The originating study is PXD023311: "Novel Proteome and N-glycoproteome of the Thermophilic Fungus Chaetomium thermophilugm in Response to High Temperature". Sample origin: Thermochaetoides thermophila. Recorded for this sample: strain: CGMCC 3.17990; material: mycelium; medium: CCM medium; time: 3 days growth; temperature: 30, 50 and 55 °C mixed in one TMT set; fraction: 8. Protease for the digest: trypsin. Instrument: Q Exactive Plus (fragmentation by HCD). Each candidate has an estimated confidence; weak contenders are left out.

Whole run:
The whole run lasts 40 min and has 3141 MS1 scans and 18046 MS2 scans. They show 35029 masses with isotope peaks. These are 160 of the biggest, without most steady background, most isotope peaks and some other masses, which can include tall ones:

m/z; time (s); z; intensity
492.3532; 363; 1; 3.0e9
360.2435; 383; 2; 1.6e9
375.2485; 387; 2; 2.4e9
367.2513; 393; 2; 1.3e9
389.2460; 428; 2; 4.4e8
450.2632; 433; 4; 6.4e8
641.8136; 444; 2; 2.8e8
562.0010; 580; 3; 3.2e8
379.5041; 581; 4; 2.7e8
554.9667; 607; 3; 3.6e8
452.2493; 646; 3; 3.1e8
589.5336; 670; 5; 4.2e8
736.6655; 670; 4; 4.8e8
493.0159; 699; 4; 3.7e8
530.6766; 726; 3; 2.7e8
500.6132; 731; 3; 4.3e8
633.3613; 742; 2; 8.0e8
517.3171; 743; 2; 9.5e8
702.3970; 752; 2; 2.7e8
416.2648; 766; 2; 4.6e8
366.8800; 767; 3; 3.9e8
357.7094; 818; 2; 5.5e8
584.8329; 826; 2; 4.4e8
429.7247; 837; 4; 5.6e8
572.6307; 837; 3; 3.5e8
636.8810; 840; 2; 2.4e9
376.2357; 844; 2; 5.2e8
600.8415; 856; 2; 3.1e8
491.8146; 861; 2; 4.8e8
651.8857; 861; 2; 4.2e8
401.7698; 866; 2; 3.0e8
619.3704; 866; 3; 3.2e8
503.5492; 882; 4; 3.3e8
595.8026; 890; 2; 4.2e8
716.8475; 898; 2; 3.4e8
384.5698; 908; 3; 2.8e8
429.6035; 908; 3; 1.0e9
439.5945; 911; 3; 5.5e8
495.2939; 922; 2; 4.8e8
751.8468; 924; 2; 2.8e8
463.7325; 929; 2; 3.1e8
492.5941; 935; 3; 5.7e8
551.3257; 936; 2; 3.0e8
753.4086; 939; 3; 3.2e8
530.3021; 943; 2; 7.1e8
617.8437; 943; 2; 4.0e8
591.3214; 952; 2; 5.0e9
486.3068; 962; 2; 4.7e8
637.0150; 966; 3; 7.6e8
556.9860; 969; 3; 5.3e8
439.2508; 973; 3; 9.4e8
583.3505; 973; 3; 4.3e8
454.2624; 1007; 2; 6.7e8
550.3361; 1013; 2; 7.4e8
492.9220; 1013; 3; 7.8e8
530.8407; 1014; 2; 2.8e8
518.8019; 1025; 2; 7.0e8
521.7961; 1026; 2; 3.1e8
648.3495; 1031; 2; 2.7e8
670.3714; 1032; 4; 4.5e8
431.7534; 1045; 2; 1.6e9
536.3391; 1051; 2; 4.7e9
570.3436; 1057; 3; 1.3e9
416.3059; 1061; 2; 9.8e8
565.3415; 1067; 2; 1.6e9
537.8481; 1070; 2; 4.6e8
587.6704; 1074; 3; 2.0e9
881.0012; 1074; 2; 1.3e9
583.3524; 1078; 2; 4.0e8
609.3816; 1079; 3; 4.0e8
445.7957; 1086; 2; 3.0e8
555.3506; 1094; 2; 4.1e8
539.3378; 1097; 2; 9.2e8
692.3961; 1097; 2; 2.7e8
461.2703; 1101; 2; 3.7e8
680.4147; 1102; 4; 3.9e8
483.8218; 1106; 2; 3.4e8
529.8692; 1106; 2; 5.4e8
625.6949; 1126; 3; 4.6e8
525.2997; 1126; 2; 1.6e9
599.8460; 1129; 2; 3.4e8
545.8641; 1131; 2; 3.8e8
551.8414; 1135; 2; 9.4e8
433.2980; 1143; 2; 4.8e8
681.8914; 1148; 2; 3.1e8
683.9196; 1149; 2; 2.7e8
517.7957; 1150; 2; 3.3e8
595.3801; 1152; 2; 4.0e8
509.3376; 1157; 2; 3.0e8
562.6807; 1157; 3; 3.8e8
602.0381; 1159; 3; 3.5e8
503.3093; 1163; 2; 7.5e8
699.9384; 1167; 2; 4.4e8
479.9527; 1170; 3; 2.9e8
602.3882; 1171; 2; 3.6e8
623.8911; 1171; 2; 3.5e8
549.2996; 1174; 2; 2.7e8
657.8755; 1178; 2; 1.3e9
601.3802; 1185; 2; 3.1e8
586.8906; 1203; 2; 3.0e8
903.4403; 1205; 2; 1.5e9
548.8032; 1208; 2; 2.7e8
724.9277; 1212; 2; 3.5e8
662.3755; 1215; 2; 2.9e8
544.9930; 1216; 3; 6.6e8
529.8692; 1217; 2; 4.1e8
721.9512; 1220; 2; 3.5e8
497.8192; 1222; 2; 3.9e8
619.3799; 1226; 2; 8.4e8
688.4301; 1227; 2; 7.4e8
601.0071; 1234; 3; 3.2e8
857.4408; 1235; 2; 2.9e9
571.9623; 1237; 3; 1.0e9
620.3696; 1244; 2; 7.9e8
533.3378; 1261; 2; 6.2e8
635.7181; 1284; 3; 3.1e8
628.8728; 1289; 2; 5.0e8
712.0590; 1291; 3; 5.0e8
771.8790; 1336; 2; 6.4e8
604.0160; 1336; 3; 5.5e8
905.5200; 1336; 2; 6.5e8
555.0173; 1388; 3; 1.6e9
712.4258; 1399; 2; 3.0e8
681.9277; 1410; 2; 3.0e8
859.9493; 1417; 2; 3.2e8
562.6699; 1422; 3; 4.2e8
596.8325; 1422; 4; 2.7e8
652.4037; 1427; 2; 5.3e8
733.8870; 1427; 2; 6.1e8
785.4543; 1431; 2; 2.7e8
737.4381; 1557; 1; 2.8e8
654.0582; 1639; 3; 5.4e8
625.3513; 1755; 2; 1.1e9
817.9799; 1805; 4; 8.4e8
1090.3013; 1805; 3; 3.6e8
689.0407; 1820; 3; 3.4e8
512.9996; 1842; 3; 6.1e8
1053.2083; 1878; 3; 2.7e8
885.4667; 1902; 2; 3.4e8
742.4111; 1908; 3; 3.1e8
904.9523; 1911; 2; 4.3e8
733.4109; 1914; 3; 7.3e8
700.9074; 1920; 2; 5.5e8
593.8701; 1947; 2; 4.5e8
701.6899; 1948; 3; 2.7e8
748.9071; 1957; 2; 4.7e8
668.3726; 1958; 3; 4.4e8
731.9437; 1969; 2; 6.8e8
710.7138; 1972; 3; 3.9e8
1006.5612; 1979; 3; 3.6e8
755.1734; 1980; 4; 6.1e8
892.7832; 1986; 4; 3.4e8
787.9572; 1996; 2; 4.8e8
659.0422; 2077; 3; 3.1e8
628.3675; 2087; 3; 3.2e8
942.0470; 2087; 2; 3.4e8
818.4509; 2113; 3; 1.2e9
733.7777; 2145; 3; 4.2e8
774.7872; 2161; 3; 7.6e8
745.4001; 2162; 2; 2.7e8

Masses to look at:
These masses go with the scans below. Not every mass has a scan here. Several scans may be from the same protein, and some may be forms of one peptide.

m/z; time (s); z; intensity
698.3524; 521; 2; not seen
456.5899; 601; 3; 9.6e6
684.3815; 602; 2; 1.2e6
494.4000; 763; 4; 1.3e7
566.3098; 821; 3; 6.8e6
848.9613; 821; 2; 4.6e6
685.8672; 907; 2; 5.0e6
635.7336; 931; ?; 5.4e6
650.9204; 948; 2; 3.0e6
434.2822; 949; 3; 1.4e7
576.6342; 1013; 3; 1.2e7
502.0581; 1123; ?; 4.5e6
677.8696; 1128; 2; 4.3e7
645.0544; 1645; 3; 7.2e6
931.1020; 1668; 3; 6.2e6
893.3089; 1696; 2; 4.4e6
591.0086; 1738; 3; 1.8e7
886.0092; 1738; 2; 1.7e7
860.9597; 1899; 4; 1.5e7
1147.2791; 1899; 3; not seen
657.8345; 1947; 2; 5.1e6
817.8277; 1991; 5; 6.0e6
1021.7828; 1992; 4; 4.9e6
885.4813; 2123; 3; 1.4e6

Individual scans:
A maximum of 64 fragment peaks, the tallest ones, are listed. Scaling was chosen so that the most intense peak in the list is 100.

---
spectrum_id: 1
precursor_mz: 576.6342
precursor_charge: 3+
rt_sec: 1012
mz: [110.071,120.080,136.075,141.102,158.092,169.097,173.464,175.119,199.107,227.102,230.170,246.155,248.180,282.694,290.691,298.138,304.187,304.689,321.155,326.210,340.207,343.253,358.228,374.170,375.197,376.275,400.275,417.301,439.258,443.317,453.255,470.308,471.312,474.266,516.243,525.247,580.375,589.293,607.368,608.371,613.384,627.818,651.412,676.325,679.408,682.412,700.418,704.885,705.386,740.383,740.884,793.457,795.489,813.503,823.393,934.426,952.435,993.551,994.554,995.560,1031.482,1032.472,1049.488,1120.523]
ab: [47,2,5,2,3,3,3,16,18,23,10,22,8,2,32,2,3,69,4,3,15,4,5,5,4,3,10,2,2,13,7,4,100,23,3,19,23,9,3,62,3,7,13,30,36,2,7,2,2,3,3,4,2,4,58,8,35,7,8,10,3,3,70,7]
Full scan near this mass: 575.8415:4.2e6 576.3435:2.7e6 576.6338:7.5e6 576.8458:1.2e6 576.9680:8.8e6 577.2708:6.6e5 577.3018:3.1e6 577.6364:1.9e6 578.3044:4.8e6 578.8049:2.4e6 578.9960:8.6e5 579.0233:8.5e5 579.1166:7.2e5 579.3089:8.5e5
Ranking:
  (+229.16)-IGAHAPEFSDVEAR (high, 99%)
Protein: Nucleoporin NIC96 (NIC96, G0S024, Chaetomium thermophilum)
Fragment annotation:
175.119 → y1
246.155 → y2
375.197 → y3
474.266 → y4
589.293 → y5
676.325 → y6
823.393 → y7
952.435 → y8
1049.488 → y9
525.247 → y9(2+)
1120.523 → y10
343.253 → b1
400.275 → b2
471.312 → b3
608.371 → b4
304.689 → b4(2+)
679.408 → b5
340.207 → b5(2+)
453.255 → b7(2+)
627.818 → b10(2+)
158.092 → y1-NH3
934.426 → y8-H2O
1031.482 → y9-H2O
516.243 → y9-H2O(2+)
443.317 → a3
580.375 → a4
651.412 → a5
141.102 → internal AP-CO
169.097 → internal AP
199.107 → internal PE-CO
227.102 → internal PE
298.138 → internal APE
374.170 → internal PEF
110.071 → imm(H)
120.080 → imm(F)
230.170 → tag ion
Looks chimeric with: (+229.16)-QIAASIYR (2+, m/z 575.84): b4 613.384, b5 700.418, y7 793.457, b6 813.503

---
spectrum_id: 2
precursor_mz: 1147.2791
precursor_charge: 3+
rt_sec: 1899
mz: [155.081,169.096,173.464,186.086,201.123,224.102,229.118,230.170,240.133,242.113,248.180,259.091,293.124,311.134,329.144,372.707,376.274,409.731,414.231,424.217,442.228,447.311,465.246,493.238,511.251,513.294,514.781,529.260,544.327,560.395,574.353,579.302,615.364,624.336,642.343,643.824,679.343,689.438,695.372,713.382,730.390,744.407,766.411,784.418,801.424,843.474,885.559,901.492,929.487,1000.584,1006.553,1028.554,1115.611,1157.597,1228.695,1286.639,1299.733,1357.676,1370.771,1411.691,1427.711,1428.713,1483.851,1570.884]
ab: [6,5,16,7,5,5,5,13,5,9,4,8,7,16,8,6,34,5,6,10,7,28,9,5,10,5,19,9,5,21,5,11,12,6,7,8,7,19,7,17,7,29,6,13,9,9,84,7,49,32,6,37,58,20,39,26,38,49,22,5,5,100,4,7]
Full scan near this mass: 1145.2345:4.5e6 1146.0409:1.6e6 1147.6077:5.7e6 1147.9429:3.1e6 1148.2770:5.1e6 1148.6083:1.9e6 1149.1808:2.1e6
Ranking:
  (+229.16)-VTNAEGQVEEAAPGSSLSLAAIDDPVELAK(+229.16) (high, 99%)
Protein: Nucleoporin NIC96 (NIC96, G0S024, Chaetomium thermophilum)
Fragment annotation:
376.274 → y1
447.311 → y2
560.395 → y3
689.438 → y4
885.559 → y6
1000.584 → y7
1115.611 → y8
1228.695 → y9
1299.733 → y10
1370.771 → y11
1483.851 → y12
1570.884 → y13
1006.553 → y18(2+)
544.327 → b3
615.364 → b4
744.407 → b5
801.424 → b6
929.487 → b7
1028.554 → b8
1157.597 → b9
1286.639 → b10
1357.676 → b11
1428.713 → b12
1411.691 → b12-NH3
901.492 → a7
155.081 → internal PG
169.096 → internal AP
186.086 → internal NA
201.123 → internal SL
224.102 → internal PGS-H2O
229.118 → internal VE
240.133 → internal AAP
242.113 → internal PGS
259.091 → internal EE
329.144 → internal PGSS
442.228 → internal PGSSL
529.260 → internal PGSSLS
230.170 → tag ion

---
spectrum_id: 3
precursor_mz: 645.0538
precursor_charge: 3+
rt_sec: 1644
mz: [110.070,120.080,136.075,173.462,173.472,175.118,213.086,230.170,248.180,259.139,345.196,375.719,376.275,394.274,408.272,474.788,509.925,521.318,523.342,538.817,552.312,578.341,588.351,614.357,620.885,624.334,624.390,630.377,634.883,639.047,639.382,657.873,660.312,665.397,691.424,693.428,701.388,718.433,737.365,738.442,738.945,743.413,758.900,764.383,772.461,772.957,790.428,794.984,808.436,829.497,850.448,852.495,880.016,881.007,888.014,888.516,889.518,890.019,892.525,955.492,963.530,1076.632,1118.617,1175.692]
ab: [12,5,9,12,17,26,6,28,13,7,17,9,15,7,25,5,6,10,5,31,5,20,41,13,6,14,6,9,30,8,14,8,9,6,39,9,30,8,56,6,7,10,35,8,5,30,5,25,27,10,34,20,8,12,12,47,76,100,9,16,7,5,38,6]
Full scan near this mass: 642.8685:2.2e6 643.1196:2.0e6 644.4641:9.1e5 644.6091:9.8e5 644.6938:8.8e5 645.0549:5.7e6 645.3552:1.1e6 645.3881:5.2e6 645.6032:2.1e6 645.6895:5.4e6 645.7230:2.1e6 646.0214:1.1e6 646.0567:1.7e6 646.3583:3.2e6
Ranking:
  (+229.16)-DLK(+229.16)PENLLYLTR (high, 99%)
Protein: calcium/calmodulin-dependent protein kinase (CTHT_0057770, G0SCM6, Chaetomium thermophilum)
Fragment annotation:
175.118 → y1
552.312 → y4
665.397 → y5
892.525 → y7
1118.617 → y9
738.442 → y10(2+)
794.984 → y11(2+)
345.196 → b1
408.272 → b3(2+)
521.318 → b5(2+)
578.341 → b6(2+)
634.883 → b7(2+)
691.424 → b8(2+)
772.957 → b9(2+)
829.497 → b10(2+)
880.016 → b11(2+)
259.139 → y2-NH3
639.047 → prec-H2O(3+)
639.382 → prec-NH3(3+)
136.075 → imm(Y)
230.170 → tag ion
738.945 → y10(2+)+i

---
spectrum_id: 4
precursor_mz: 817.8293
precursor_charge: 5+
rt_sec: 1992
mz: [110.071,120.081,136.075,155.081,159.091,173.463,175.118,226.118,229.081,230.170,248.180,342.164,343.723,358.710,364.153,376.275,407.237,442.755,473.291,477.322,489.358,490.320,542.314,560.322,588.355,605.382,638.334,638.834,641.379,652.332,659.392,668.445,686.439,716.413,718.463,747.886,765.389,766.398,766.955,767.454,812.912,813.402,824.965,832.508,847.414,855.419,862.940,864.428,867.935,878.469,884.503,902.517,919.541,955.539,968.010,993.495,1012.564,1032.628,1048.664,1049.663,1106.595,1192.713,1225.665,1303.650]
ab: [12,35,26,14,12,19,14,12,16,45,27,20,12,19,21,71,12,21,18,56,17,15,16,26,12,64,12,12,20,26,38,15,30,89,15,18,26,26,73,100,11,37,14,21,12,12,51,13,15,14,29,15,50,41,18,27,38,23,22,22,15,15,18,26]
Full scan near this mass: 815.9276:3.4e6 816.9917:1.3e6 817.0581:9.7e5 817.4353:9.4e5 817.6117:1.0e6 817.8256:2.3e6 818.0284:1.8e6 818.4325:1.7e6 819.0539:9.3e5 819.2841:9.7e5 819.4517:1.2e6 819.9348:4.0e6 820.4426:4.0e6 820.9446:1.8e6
Ranking:
  (+229.16)-TAASVGPAAGPSGVSTTGFGTGLGEVDVDTYLSNLQTK(+229.16) via the M+1 peak (fairly high, 90%)
Protein: Nucleoporin NIC96 (NIC96, G0S024, Chaetomium thermophilum)
Fragment annotation:
376.275 → y1
477.322 → y2
605.382 → y3
718.463 → y4
832.508 → y5
919.541 → y6
1032.628 → y7
473.291 → b3
560.322 → b4
659.392 → b5
716.413 → b6
884.503 → b8
955.539 → b9
1012.564 → b10
588.355 → y3-NH3
902.517 → y6-NH3
542.314 → b4-H2O
641.379 → b5-H2O
155.081 → internal GP
226.118 → internal GPA
120.081 → imm(F)
136.075 → imm(Y)
230.170 → tag ion

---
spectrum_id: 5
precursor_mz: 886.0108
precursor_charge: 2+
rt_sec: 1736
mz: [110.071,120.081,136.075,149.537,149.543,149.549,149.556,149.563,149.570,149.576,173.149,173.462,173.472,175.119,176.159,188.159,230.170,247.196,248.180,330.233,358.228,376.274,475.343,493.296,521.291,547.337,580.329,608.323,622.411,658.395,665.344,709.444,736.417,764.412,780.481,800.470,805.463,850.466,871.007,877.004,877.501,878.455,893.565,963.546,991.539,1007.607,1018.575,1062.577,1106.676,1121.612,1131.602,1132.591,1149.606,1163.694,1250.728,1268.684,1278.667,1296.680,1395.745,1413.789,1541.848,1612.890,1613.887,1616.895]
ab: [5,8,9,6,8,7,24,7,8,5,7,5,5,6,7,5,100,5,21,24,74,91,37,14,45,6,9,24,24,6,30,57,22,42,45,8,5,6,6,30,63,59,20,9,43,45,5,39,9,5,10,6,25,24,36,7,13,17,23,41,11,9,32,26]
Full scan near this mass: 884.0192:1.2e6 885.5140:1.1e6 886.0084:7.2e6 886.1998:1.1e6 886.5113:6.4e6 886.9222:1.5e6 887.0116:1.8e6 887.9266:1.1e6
Ranking:
  (+229.16)-QYSGVNLASFVK(+229.16) (high, 99%)
Protein: Histidine biosynthesis trifunctional protein (CTHT_0060690, G0SF38, Chaetomium thermophilum)
Fragment annotation:
376.274 → y1
475.343 → y2
622.411 → y3
709.444 → y4
780.481 → y5
893.565 → y6
1007.607 → y7
1106.676 → y8
1163.694 → y9
1250.728 → y10
1413.789 → y11
358.228 → b1
521.291 → b2
608.323 → b3
665.344 → b4
764.412 → b5
878.455 → b6
991.539 → b7
1062.577 → b8
1149.606 → b9
1296.680 → b10
1395.745 → b11
1131.602 → b9-H2O
1132.591 → b9-NH3
1278.667 → b10-H2O
330.233 → a1
493.296 → a2
580.329 → a3
736.417 → a5
850.466 → a6
963.546 → a7
1121.612 → a9
1268.684 → a10
877.004 → prec-H2O(2+)
877.501 → prec-NH3(2+)
120.081 → imm(F)
136.075 → imm(Y)
230.170 → tag ion

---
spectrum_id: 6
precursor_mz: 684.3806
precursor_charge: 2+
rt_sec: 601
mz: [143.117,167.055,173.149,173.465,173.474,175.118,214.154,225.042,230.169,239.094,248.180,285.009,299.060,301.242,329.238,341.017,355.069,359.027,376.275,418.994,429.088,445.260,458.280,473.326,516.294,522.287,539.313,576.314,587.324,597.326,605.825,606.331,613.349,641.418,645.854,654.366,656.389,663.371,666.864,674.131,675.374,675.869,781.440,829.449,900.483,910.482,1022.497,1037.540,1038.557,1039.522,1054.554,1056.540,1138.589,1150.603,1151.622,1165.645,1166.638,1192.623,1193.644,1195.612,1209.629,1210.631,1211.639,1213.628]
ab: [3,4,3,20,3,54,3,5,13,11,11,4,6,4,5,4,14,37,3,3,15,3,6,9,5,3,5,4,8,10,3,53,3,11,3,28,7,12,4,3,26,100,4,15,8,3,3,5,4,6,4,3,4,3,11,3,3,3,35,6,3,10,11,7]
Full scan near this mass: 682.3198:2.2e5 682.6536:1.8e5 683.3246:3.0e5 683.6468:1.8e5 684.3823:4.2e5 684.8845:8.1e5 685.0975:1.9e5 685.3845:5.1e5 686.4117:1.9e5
Ranking:
  (+229.16)-VEELEAHRR (high, 99%)
Protein: Histidine biosynthesis trifunctional protein (CTHT_0060690, G0SF38, Chaetomium thermophilum)
Fragment annotation:
175.118 → y1
539.313 → y4
781.440 → y6
910.482 → y7
1039.522 → y8
329.238 → b1
458.280 → b2
587.324 → b3
829.449 → b5
900.483 → b6
1037.540 → b7
1193.644 → b8
597.326 → b8(2+)
522.287 → y4-NH3
1022.497 → y8-NH3
301.242 → a1
1165.645 → a8
675.374 → prec-H2O(2+)
675.869 → prec-NH3(2+)
230.169 → tag ion
1166.638 → a8+i

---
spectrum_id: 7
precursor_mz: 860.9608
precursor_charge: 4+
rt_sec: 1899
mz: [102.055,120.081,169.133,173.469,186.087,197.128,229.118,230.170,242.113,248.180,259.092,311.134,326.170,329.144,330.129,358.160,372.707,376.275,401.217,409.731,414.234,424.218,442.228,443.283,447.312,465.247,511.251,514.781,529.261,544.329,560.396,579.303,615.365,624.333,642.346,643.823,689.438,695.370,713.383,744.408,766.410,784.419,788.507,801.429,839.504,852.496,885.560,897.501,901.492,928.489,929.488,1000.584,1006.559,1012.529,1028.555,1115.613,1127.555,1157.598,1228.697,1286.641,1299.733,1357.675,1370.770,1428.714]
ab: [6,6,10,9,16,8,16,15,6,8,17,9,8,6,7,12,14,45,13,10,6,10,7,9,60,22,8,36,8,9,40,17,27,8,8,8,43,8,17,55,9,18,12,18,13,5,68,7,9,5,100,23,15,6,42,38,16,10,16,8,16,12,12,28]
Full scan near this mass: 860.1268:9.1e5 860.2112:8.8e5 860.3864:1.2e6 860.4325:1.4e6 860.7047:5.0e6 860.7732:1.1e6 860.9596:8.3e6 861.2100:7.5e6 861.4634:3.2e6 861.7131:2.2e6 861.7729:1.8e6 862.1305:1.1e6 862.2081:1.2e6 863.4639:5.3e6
Ranking:
  (+229.16)-VTNAEGQVEEAAPGSSLSLAAIDDPVELAK(+229.16) via the M+1 peak (high, 99%)
Protein: Nucleoporin NIC96 (NIC96, G0S024, Chaetomium thermophilum)
Fragment annotation:
376.275 → y1
447.312 → y2
560.396 → y3
689.438 → y4
788.507 → y5
885.560 → y6
443.283 → y6(2+)
1000.584 → y7
1115.613 → y8
1228.697 → y9
1299.733 → y10
1370.770 → y11
1006.559 → y18(2+)
544.329 → b3
615.365 → b4
744.408 → b5
801.429 → b6
929.488 → b7
1028.555 → b8
1157.598 → b9
1286.641 → b10
1357.675 → b11
1428.714 → b12
901.492 → a7
169.133 → internal PV-CO
186.087 → internal NA
197.128 → internal PV
229.118 → internal VE
242.113 → internal PGS
259.092 → internal EE
326.170 → internal PVE
329.144 → internal PGSS
330.129 → internal EEA
358.160 → internal VEE
442.228 → internal PGSSL
529.261 → internal PGSSLS
102.055 → imm(E)
230.170 → tag ion

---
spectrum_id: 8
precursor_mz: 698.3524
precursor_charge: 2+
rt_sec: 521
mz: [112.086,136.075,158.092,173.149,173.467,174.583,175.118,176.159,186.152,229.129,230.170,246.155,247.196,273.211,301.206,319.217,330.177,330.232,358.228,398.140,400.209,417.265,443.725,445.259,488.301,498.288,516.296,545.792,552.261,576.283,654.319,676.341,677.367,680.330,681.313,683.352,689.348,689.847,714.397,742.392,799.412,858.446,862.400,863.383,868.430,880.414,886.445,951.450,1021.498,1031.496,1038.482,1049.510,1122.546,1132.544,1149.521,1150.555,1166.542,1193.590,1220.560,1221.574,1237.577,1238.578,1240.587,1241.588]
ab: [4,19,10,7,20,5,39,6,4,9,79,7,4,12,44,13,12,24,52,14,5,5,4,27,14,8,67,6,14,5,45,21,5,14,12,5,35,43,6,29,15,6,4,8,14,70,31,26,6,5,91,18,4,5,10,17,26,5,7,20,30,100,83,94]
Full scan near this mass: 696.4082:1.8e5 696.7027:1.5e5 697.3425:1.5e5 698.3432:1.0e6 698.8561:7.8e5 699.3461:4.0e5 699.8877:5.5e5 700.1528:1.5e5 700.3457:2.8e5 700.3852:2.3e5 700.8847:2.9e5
Ranking:
  (+229.16)-QSAPEGSYTAR (high, 99%)
Protein: Histidine biosynthesis trifunctional protein (CTHT_0060690, G0SF38, Chaetomium thermophilum)
Fragment annotation:
175.118 → y1
246.155 → y2
654.319 → y6
880.414 → y8
951.450 → y9
1038.482 → y10
358.228 → b1
445.259 → b2
516.296 → b3
742.392 → b5
799.412 → b6
886.445 → b7
1049.510 → b8
1150.555 → b9
158.092 → y1-NH3
229.129 → y2-NH3
330.177 → y3-NH3
862.400 → y8-H2O
863.383 → y8-NH3
498.288 → b3-H2O
868.430 → b7-H2O
1031.496 → b8-H2O
1132.544 → b9-H2O
330.232 → a1
417.265 → a2
488.301 → a3
714.397 → a5
858.446 → a7
689.348 → prec-H2O(2+)
689.847 → prec-NH3(2+)
112.086 → imm(R-NH3)
136.075 → imm(Y)
230.170 → tag ion

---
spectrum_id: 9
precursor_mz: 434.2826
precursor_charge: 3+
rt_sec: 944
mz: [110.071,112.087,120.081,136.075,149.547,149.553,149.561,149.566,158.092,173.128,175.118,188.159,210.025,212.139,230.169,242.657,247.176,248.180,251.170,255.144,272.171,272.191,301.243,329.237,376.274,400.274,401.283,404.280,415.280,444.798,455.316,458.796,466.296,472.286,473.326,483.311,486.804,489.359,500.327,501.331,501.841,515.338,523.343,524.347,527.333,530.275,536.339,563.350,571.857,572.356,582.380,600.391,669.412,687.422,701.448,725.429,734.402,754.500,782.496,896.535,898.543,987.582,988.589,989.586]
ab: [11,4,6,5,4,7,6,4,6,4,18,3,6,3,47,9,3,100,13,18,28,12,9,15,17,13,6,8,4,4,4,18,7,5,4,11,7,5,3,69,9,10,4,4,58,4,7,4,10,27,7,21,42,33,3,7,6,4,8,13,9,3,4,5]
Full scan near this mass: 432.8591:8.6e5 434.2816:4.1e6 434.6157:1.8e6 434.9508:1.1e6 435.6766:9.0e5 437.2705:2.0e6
Ranking:
  (+229.16)-ELK(+229.16)SLPR (fairly high, 90%)
Protein: Histone-lysine N-methyltransferase-like protein (CTHT_0011680, G0S0Y5, Chaetomium thermophilum)
Fragment annotation:
175.118 → y1
272.171 → y2
472.286 → y4
415.280 → b3(2+)
458.796 → b4(2+)
515.338 → b5(2+)
158.092 → y1-NH3
255.144 → y2-NH3
112.087 → imm(R-NH3)
230.169 → tag ion

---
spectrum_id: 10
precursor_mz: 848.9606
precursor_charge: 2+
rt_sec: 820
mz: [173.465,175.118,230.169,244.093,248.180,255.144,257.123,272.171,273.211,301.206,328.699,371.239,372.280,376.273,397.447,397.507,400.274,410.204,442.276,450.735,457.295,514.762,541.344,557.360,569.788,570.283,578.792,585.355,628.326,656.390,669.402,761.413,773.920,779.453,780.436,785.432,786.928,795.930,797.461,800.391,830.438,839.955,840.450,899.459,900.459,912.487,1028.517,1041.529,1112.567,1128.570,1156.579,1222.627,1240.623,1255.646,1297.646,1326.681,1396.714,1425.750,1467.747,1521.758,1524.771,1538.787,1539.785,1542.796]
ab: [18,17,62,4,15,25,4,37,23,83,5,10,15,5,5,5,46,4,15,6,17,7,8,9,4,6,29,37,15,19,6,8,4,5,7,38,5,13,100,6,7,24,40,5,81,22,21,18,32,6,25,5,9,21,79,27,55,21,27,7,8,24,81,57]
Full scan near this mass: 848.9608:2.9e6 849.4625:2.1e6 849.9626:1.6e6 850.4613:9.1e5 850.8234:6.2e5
Ranking:
  (+229.16)-AVGQAEDQQVAVPR (high, 99%)
Protein: Putative acetoacetyl-CoA protein (CTHT_0029310, G0S843, Chaetomium thermophilum)
Fragment annotation:
175.118 → y1
272.171 → y2
371.239 → y3
442.276 → y4
541.344 → y5
669.402 → y6
797.461 → y7
912.487 → y8
1041.529 → y9
1112.567 → y10
1240.623 → y11
1297.646 → y12
1396.714 → y13
301.206 → b1
400.274 → b2
457.295 → b3
585.355 → b4
656.390 → b5
785.432 → b6
900.459 → b7
1028.517 → b8
1156.579 → b9
1255.646 → b10
1326.681 → b11
1425.750 → b12
255.144 → y2-NH3
780.436 → y7-NH3
273.211 → a1
372.280 → a2
557.360 → a4
839.955 → prec-H2O(2+)
840.450 → prec-NH3(2+)
244.093 → internal DQ
257.123 → internal QQ
230.169 → tag ion

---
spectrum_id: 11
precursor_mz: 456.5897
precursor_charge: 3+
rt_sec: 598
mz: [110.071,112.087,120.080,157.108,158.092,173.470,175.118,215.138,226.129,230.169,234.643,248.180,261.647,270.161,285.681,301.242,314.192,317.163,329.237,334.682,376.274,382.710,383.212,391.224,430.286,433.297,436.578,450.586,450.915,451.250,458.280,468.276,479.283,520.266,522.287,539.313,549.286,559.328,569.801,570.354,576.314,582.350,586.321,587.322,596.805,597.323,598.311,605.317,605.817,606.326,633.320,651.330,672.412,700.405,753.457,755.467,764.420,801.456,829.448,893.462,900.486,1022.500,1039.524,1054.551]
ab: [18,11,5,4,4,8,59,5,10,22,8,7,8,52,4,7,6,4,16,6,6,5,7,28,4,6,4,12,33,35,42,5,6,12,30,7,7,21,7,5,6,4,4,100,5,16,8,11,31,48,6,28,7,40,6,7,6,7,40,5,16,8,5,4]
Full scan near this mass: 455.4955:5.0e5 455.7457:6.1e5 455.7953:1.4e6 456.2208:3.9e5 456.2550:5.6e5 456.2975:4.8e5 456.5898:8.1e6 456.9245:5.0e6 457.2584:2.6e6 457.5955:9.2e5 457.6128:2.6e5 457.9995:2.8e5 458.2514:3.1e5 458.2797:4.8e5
The same neutral mass as scan 6, at another charge and at about the same time. Recurring here: that scan's b2, b3, b5, b6, b8(2+), y1, y4 and y8.
Ranking:
  (+229.16)-VEELEAHRR (high, 99%)
Protein: Histidine biosynthesis trifunctional protein (CTHT_0060690, G0SF38, Chaetomium thermophilum)
Fragment annotation:
175.118 → y1
468.276 → y3
234.643 → y3(2+)
539.313 → y4
270.161 → y4(2+)
334.682 → y5(2+)
391.224 → y6(2+)
1039.524 → y8
520.266 → y8(2+)
329.237 → b1
458.280 → b2
587.322 → b3
700.405 → b4
829.448 → b5
900.486 → b6
597.323 → b8(2+)
157.108 → y1-H2O
158.092 → y1-NH3
314.192 → y2-NH3
451.250 → y3-NH3
226.129 → y3-NH3(2+)
522.287 → y4-NH3
261.647 → y4-NH3(2+)
651.330 → y5-NH3
764.420 → y6-NH3
382.710 → y6-NH3(2+)
893.462 → y7-NH3
1022.500 → y8-NH3
301.242 → a1
430.286 → a2
559.328 → a3
672.412 → a4
801.456 → a5
450.586 → prec-H2O(3+)
450.915 → prec-NH3(3+)
110.071 → imm(H)
112.087 → imm(R-NH3)
230.169 → tag ion

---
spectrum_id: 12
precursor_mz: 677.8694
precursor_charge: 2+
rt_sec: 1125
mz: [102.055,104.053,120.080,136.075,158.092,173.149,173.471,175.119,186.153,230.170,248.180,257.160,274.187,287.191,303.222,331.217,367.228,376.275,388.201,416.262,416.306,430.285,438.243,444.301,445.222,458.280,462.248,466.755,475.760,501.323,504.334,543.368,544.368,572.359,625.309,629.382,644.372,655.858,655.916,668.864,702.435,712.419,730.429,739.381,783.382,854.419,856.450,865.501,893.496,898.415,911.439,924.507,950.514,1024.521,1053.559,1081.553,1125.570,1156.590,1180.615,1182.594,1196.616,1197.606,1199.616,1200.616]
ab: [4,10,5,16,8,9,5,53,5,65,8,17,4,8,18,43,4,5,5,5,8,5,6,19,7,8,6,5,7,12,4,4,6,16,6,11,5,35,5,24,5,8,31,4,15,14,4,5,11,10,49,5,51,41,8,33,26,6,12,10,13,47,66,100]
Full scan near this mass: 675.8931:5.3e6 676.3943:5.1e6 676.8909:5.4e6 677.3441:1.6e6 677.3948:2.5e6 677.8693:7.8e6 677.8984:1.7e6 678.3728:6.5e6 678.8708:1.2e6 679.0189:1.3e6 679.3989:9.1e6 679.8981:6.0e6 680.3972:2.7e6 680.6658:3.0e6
Ranking:
  (+229.16)-TLGAGTYGMVR (high, 99%)
Protein: calcium/calmodulin-dependent protein kinase (CTHT_0057770, G0SCM6, Chaetomium thermophilum)
Fragment annotation:
175.119 → y1
274.187 → y2
462.248 → y4
625.309 → y5
783.382 → y7
854.419 → y8
911.439 → y9
1024.521 → y10
331.217 → b1
444.301 → b2
501.323 → b3
572.359 → b4
629.382 → b5
730.429 → b6
893.496 → b7
950.514 → b8
1081.553 → b9
1180.615 → b10
158.092 → y1-NH3
257.160 → y2-NH3
388.201 → y3-NH3
445.222 → y4-NH3
712.419 → b6-H2O
303.222 → a1
416.306 → a2
544.368 → a4
702.435 → a6
865.501 → a7
1053.559 → a9
668.864 → prec-H2O(2+)
104.053 → imm(M)
136.075 → imm(Y)
230.170 → tag ion

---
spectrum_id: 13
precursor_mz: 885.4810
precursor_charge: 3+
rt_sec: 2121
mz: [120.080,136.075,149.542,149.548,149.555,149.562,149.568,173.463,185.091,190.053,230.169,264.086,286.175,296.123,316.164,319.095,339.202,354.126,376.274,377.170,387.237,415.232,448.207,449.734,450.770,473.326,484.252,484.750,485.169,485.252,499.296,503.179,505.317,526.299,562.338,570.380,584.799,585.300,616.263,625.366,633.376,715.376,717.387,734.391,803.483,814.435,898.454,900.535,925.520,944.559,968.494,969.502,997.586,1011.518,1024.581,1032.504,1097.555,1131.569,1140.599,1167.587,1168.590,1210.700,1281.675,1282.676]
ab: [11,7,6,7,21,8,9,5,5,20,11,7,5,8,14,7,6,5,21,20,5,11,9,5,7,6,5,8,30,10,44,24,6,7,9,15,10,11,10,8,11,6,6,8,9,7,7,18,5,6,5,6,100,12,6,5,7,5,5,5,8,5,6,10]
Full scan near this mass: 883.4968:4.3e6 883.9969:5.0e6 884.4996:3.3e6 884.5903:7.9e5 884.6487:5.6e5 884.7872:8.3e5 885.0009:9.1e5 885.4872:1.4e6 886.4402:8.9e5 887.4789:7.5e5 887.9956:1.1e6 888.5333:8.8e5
Ranking:
  (+42.01)-M(+15.99)ETTLPLPFAVSVNVPPGLAGEK(+229.16) (fairly high, 90%)
Protein: Histidine biosynthesis trifunctional protein (CTHT_0060690, G0SF38, Chaetomium thermophilum)
Fragment annotation:
376.274 → y1
505.317 → y2
562.338 → y3
633.376 → y4
803.483 → y6
900.535 → y7
450.770 → y7(2+)
997.586 → y8
499.296 → y8(2+)
1210.700 → y10
190.053 → b1
319.095 → b2
503.179 → b4-H2O
616.263 → b5-H2O
1281.675 → b12-CH4SO
286.175 → internal VSV
316.164 → internal PFA
339.202 → internal PGLA
415.232 → internal PFAV
526.299 → internal PLPFA
625.366 → internal PLPFAV
120.080 → imm(F)
230.169 → tag ion
1282.676 → b12-CH4SO+i

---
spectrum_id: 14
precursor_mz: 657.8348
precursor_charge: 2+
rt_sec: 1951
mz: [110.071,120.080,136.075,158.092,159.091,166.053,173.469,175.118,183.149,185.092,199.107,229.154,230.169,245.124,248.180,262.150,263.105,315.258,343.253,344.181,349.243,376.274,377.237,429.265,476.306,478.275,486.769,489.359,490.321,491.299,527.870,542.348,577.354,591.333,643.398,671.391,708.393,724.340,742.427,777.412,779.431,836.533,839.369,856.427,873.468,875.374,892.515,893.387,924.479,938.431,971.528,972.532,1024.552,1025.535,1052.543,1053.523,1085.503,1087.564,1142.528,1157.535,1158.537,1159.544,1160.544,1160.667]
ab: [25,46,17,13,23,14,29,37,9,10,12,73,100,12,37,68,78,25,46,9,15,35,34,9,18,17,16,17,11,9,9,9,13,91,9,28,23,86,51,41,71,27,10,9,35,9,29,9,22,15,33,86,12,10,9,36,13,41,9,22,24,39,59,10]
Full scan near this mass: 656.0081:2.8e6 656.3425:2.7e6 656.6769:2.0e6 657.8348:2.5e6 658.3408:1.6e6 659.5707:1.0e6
Ranking:
  (+229.16)-FVDWFESR (high, 99%)
Protein: calcium/calmodulin-dependent protein kinase (CTHT_0057770, G0SCM6, Chaetomium thermophilum)
Fragment annotation:
175.118 → y1
262.150 → y2
724.340 → y5
839.369 → y6
938.431 → y7
377.237 → b1
476.306 → b2
591.333 → b3
777.412 → b4
924.479 → b5
1053.523 → b6
158.092 → y1-NH3
245.124 → y2-NH3
349.243 → a1
120.080 → imm(F)
159.091 → imm(W)
230.169 → tag ion

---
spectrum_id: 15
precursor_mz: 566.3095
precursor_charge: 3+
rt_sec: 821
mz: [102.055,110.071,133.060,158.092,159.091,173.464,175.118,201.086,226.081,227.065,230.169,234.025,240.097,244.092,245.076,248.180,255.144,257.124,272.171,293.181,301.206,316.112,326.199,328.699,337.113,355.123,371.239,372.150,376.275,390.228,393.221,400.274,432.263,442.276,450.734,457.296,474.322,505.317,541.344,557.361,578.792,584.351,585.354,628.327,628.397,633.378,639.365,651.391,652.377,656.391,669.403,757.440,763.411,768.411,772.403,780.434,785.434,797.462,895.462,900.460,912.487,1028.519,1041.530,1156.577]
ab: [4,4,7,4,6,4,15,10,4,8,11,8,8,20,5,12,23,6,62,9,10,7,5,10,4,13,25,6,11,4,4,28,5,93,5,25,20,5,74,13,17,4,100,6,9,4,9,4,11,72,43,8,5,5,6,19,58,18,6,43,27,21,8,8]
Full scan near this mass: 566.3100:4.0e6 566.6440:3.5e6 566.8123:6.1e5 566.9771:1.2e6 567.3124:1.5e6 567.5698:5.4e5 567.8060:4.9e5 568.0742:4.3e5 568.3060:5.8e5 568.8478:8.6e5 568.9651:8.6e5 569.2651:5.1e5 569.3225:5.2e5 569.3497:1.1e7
The same neutral mass as scan 10, in a different charge state and at about the same time. The peaks in common include that scan's y2, y3, y4, y5, y6, y7, y8 and y9.
Ranking:
  (+229.16)-AVGQAEDQQVAVPR (high, 99%)
Protein: Putative acetoacetyl-CoA protein (CTHT_0029310, G0S843, Chaetomium thermophilum)
Fragment annotation:
175.118 → y1
272.171 → y2
371.239 → y3
442.276 → y4
541.344 → y5
669.403 → y6
797.462 → y7
912.487 → y8
1041.530 → y9
301.206 → b1
400.274 → b2
457.296 → b3
585.354 → b4
656.391 → b5
785.434 → b6
900.460 → b7
1028.519 → b8
1156.577 → b9
158.092 → y1-NH3
255.144 → y2-NH3
652.377 → y6-NH3
780.434 → y7-NH3
895.462 → y8-NH3
639.365 → b5-NH3
768.411 → b6-NH3
557.361 → a4
628.397 → a5
757.440 → a6
201.086 → internal AE
227.065 → internal ED-H2O
244.092 → internal DQ
245.076 → internal ED
257.124 → internal QQ
316.112 → internal AED
372.150 → internal DQQ
102.055 → imm(E)
230.169 → tag ion

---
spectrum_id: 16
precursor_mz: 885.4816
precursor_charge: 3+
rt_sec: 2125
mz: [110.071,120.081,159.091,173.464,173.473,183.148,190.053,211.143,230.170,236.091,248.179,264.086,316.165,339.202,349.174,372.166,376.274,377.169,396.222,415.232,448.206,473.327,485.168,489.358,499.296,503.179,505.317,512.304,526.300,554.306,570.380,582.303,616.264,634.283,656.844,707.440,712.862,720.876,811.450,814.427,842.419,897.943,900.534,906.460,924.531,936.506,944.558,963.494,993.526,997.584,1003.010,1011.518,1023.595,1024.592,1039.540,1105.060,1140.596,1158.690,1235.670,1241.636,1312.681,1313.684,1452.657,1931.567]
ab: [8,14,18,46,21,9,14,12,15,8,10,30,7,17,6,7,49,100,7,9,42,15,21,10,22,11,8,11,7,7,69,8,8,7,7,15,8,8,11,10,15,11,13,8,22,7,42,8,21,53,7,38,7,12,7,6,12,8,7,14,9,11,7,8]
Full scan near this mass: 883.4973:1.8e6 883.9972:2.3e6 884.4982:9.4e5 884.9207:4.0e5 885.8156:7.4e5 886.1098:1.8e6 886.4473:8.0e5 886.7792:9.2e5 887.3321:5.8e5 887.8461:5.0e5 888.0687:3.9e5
Same precursor as scan 13 and at about the same time. Recurring here: that scan's b1, y1, y2, y7, y8 and y8(2+).
Ranking:
  (+42.01)-M(+15.99)ETTLPLPFAVSVNVPPGLAGEK(+229.16) (fairly high, 90%)
Protein: Histidine biosynthesis trifunctional protein (CTHT_0060690, G0SF38, Chaetomium thermophilum)
Fragment annotation:
376.274 → y1
505.317 → y2
900.534 → y7
997.584 → y8
499.296 → y8(2+)
190.053 → b1
503.179 → b4-H2O
616.264 → b5-H2O
120.081 → imm(F)
230.170 → tag ion

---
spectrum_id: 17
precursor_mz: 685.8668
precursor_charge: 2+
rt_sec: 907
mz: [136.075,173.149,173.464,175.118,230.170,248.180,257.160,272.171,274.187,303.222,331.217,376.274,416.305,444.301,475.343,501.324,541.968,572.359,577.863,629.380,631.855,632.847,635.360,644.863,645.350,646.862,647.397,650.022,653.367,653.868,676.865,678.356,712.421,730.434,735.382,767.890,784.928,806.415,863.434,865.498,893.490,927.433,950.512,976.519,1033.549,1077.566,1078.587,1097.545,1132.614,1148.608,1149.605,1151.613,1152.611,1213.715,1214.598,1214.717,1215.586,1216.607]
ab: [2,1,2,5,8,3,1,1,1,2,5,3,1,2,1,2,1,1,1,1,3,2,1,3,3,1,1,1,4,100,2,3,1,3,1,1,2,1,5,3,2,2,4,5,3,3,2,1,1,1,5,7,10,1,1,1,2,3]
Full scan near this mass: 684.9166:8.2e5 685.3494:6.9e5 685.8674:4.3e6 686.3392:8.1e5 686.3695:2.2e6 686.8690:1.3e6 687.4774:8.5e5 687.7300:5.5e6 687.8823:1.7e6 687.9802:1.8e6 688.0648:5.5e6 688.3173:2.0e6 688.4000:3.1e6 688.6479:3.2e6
Compared with scan 12, this peptide measures about 15.99 Da heavier. Shared peaks include scan 12's b3, b4, b5, b6, b7, b8, y1 and y2. Shifted by that mass: that scan's b9 to 1097.545, y9 to 927.433.
Ranking:
  (+229.16)-TLGAGTYGM(+15.99)VR (high, 99%)
Protein: calcium/calmodulin-dependent protein kinase (CTHT_0057770, G0SCM6, Chaetomium thermophilum)
Fragment annotation:
175.118 → y1
274.187 → y2
927.433 → y9
331.217 → b1
444.301 → b2
501.324 → b3
572.359 → b4
629.380 → b5
730.434 → b6
893.490 → b7
950.512 → b8
1097.545 → b9
257.160 → y2-NH3
678.356 → y6-CH4SO
806.415 → y8-CH4SO
863.434 → y9-CH4SO
976.519 → y10-CH4SO
712.421 → b6-H2O
1033.549 → b9-CH4SO
1132.614 → b10-CH4SO
303.222 → a1
416.305 → a2
865.498 → a7
653.868 → prec-CH4SO(2+)
676.865 → prec-H2O(2+)
136.075 → imm(Y)
230.170 → tag ion

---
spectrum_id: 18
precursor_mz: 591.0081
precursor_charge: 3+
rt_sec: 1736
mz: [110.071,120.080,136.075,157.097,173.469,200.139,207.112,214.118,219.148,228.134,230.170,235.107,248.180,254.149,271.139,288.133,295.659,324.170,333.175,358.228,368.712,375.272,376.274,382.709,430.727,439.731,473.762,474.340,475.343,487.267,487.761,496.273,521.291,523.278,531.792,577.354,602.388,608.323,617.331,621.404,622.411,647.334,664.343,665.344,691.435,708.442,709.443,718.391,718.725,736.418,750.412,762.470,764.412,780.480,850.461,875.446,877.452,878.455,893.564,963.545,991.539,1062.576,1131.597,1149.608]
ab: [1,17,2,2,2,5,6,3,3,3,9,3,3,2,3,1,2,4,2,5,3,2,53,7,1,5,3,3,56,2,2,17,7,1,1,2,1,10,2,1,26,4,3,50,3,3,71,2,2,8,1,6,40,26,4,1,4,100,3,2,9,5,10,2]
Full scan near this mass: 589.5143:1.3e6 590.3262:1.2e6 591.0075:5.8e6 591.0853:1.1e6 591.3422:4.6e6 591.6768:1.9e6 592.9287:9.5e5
The same neutral mass as scan 5, in a different charge state and at about the same time. Recurring here: that scan's b8, b9, y1, y2, y3, y4, y5 and y6.
Ranking:
  (+229.16)-QYSGVNLASFVK(+229.16) (high, 99%)
Protein: Histidine biosynthesis trifunctional protein (CTHT_0060690, G0SF38, Chaetomium thermophilum)
Fragment annotation:
376.274 → y1
475.343 → y2
622.411 → y3
709.443 → y4
780.480 → y5
893.564 → y6
358.228 → b1
521.291 → b2
608.323 → b3
665.344 → b4
764.412 → b5
878.455 → b6
991.539 → b7
1062.576 → b8
1149.608 → b9
691.435 → y4-H2O
762.470 → y5-H2O
647.334 → b4-H2O
1131.597 → b9-H2O
736.418 → a5
850.461 → a6
963.545 → a7
157.097 → internal GV
200.139 → internal NL-CO
207.112 → internal SF-CO
214.118 → internal VN
228.134 → internal NL
235.107 → internal SF
271.139 → internal GVN
120.080 → imm(F)
136.075 → imm(Y)
230.170 → tag ion

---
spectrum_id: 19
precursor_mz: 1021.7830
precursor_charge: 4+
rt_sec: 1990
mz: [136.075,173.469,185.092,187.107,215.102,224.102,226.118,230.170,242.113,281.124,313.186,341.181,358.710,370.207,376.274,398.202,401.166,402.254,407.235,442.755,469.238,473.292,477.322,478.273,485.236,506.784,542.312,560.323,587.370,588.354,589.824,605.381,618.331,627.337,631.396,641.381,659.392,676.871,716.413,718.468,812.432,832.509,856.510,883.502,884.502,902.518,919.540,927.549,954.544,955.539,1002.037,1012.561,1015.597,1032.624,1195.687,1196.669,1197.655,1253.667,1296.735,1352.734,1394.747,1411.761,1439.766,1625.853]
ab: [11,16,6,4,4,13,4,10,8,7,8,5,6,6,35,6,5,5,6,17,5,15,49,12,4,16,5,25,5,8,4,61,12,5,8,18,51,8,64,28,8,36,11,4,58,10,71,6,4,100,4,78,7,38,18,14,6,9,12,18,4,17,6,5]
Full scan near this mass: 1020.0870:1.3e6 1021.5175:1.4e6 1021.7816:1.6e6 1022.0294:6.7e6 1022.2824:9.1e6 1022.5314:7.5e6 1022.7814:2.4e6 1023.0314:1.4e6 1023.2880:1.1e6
Ranking:
  (+229.16)-TAASVGPAAGPSGVSTTGFGTGLGEVDVDTYLSNLQTK(+229.16) (high, 99%)
Protein: Nucleoporin NIC96 (NIC96, G0S024, Chaetomium thermophilum)
Fragment annotation:
376.274 → y1
477.322 → y2
605.381 → y3
718.468 → y4
832.509 → y5
919.540 → y6
1032.624 → y7
1195.687 → y8
1296.735 → y9
1411.761 → y10
1625.853 → y12
402.254 → b2
473.292 → b3
560.323 → b4
659.392 → b5
716.413 → b6
884.502 → b8
955.539 → b9
1012.561 → b10
1253.667 → b13
1352.734 → b14
1439.766 → b15
587.370 → y3-H2O
588.354 → y3-NH3
902.518 → y6-NH3
1015.597 → y7-NH3
1394.747 → y10-NH3
542.312 → b4-H2O
641.381 → b5-H2O
631.396 → a5
856.510 → a8
927.549 → a9
185.092 → internal PS
187.107 → internal SV
215.102 → internal VD
224.102 → internal GPS-H2O
226.118 → internal GPA
242.113 → internal GPS
341.181 → internal SVGP
401.166 → internal GEVD
136.075 → imm(Y)
230.170 → tag ion

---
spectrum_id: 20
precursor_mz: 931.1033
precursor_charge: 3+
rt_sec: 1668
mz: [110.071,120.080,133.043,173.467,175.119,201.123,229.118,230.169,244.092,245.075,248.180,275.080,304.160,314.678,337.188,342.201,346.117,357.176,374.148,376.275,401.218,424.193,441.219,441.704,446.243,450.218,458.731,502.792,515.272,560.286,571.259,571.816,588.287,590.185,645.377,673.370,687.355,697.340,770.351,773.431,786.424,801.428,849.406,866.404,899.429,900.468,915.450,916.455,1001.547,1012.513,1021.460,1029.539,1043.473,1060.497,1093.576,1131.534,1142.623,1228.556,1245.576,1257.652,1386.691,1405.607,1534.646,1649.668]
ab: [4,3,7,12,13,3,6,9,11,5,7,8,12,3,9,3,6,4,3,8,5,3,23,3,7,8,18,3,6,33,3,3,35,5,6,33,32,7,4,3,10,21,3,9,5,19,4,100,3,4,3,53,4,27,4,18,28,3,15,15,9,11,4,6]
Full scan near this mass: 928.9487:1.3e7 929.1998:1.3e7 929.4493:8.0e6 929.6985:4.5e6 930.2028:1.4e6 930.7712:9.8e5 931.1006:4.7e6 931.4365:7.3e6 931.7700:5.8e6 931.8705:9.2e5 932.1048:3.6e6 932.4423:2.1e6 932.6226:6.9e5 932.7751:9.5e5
Ranking:
  (+229.16)-SENLQDLIDEC(+57.02)NAC(+57.02)NVVFHER (high, 99%)
Protein: calcium/calmodulin-dependent protein kinase (CTHT_0057770, G0SCM6, Chaetomium thermophilum)
Fragment annotation:
175.119 → y1
304.160 → y2
441.219 → y3
588.287 → y4
687.355 → y5
786.424 → y6
900.468 → y7
1060.497 → y8
1131.534 → y9
1245.576 → y10
1405.607 → y11
1534.646 → y12
1649.668 → y13
446.243 → b2
560.286 → b3
673.370 → b4
801.428 → b5
916.455 → b6
1029.539 → b7
1142.623 → b8
1257.652 → b9
1386.691 → b10
424.193 → y3-NH3
571.259 → y4-NH3
1043.473 → y8-NH3
1228.556 → y10-NH3
899.429 → b6-NH3
1012.513 → b7-NH3
645.377 → a4
773.431 → a5
1001.547 → a7
201.123 → internal DL-CO
229.118 → internal DL
244.092 → internal EN
245.075 → internal DE
275.080 → internal C(+57.02)N
342.201 → internal DLI
346.117 → internal C(+57.02)NA
357.176 → internal ENL
374.148 → internal C(+57.02)NV
110.071 → imm(H)
120.080 → imm(F)
133.043 → imm(C(cam))
230.169 → tag ion

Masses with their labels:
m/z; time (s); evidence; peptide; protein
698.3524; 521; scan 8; (+229.16)-QSAPEGSYTAR; Histidine biosynthesis trifunctional protein (G0SF38)
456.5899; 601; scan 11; (+229.16)-VEELEAHRR; Histidine biosynthesis trifunctional protein (G0SF38)
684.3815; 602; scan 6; (+229.16)-VEELEAHRR; Histidine biosynthesis trifunctional protein (G0SF38)
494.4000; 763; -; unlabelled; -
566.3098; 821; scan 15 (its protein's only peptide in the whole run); (+229.16)-AVGQAEDQQVAVPR; Putative acetoacetyl-CoA protein (G0S843) (rests on one peptide)
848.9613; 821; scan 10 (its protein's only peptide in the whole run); (+229.16)-AVGQAEDQQVAVPR; Putative acetoacetyl-CoA protein (G0S843) (rests on one peptide)
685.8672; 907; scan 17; (+229.16)-TLGAGTYGM(+15.99)VR; calcium/calmodulin-dependent protein kinase (G0SCM6)
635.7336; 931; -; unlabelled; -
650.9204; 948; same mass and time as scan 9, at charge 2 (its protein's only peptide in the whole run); (+229.16)-ELK(+229.16)SLPR; Histone-lysine N-methyltransferase-like protein (G0S0Y5) (rests on one peptide)
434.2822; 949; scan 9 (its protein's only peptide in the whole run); (+229.16)-ELK(+229.16)SLPR; Histone-lysine N-methyltransferase-like protein (G0S0Y5) (rests on one peptide)
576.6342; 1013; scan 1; (+229.16)-IGAHAPEFSDVEAR; NIC96
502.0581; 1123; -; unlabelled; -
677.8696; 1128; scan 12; (+229.16)-TLGAGTYGMVR; calcium/calmodulin-dependent protein kinase (G0SCM6)
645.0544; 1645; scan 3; (+229.16)-DLK(+229.16)PENLLYLTR; calcium/calmodulin-dependent protein kinase (G0SCM6)
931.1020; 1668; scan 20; (+229.16)-SENLQDLIDEC(+57.02)NAC(+57.02)NVVFHER; calcium/calmodulin-dependent protein kinase (G0SCM6)
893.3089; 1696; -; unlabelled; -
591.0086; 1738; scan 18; (+229.16)-QYSGVNLASFVK(+229.16); Histidine biosynthesis trifunctional protein (G0SF38)
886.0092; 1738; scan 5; (+229.16)-QYSGVNLASFVK(+229.16); Histidine biosynthesis trifunctional protein (G0SF38)
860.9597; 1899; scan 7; (+229.16)-VTNAEGQVEEAAPGSSLSLAAIDDPVELAK(+229.16) via the M+1 peak; NIC96
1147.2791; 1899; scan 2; (+229.16)-VTNAEGQVEEAAPGSSLSLAAIDDPVELAK(+229.16); NIC96
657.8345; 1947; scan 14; (+229.16)-FVDWFESR; calcium/calmodulin-dependent protein kinase (G0SCM6)
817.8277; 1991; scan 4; (+229.16)-TAASVGPAAGPSGVSTTGFGTGLGEVDVDTYLSNLQTK(+229.16) via the M+1 peak; NIC96
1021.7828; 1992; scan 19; (+229.16)-TAASVGPAAGPSGVSTTGFGTGLGEVDVDTYLSNLQTK(+229.16); NIC96
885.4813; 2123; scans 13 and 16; (+42.01)-M(+15.99)ETTLPLPFAVSVNVPPGLAGEK(+229.16); Histidine biosynthesis trifunctional protein (G0SF38)

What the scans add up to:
- Scans 1, 2, 4, 7 and 19: 3 peptides of Nucleoporin NIC96 (NIC96, G0S024, Chaetomium thermophilum). These scans cover residues 221-258, 366-379 and 930-959 of its 1112 residues.
- Scans 3, 12, 14, 17 and 20: 4 peptides of calcium/calmodulin-dependent protein kinase (CTHT_0057770, G0SCM6, Chaetomium thermophilum). These scans cover residues 28-38, 82-89, 142-153 and 222-242 of its 413 residues.
- Scans 5, 6, 8, 11, 13, 16 and 18: 4 peptides of Histidine biosynthesis trifunctional protein (CTHT_0060690, G0SF38, Chaetomium thermophilum). These scans cover residues 1-23, 311-321, 813-824 and 849-857 of its 869 residues.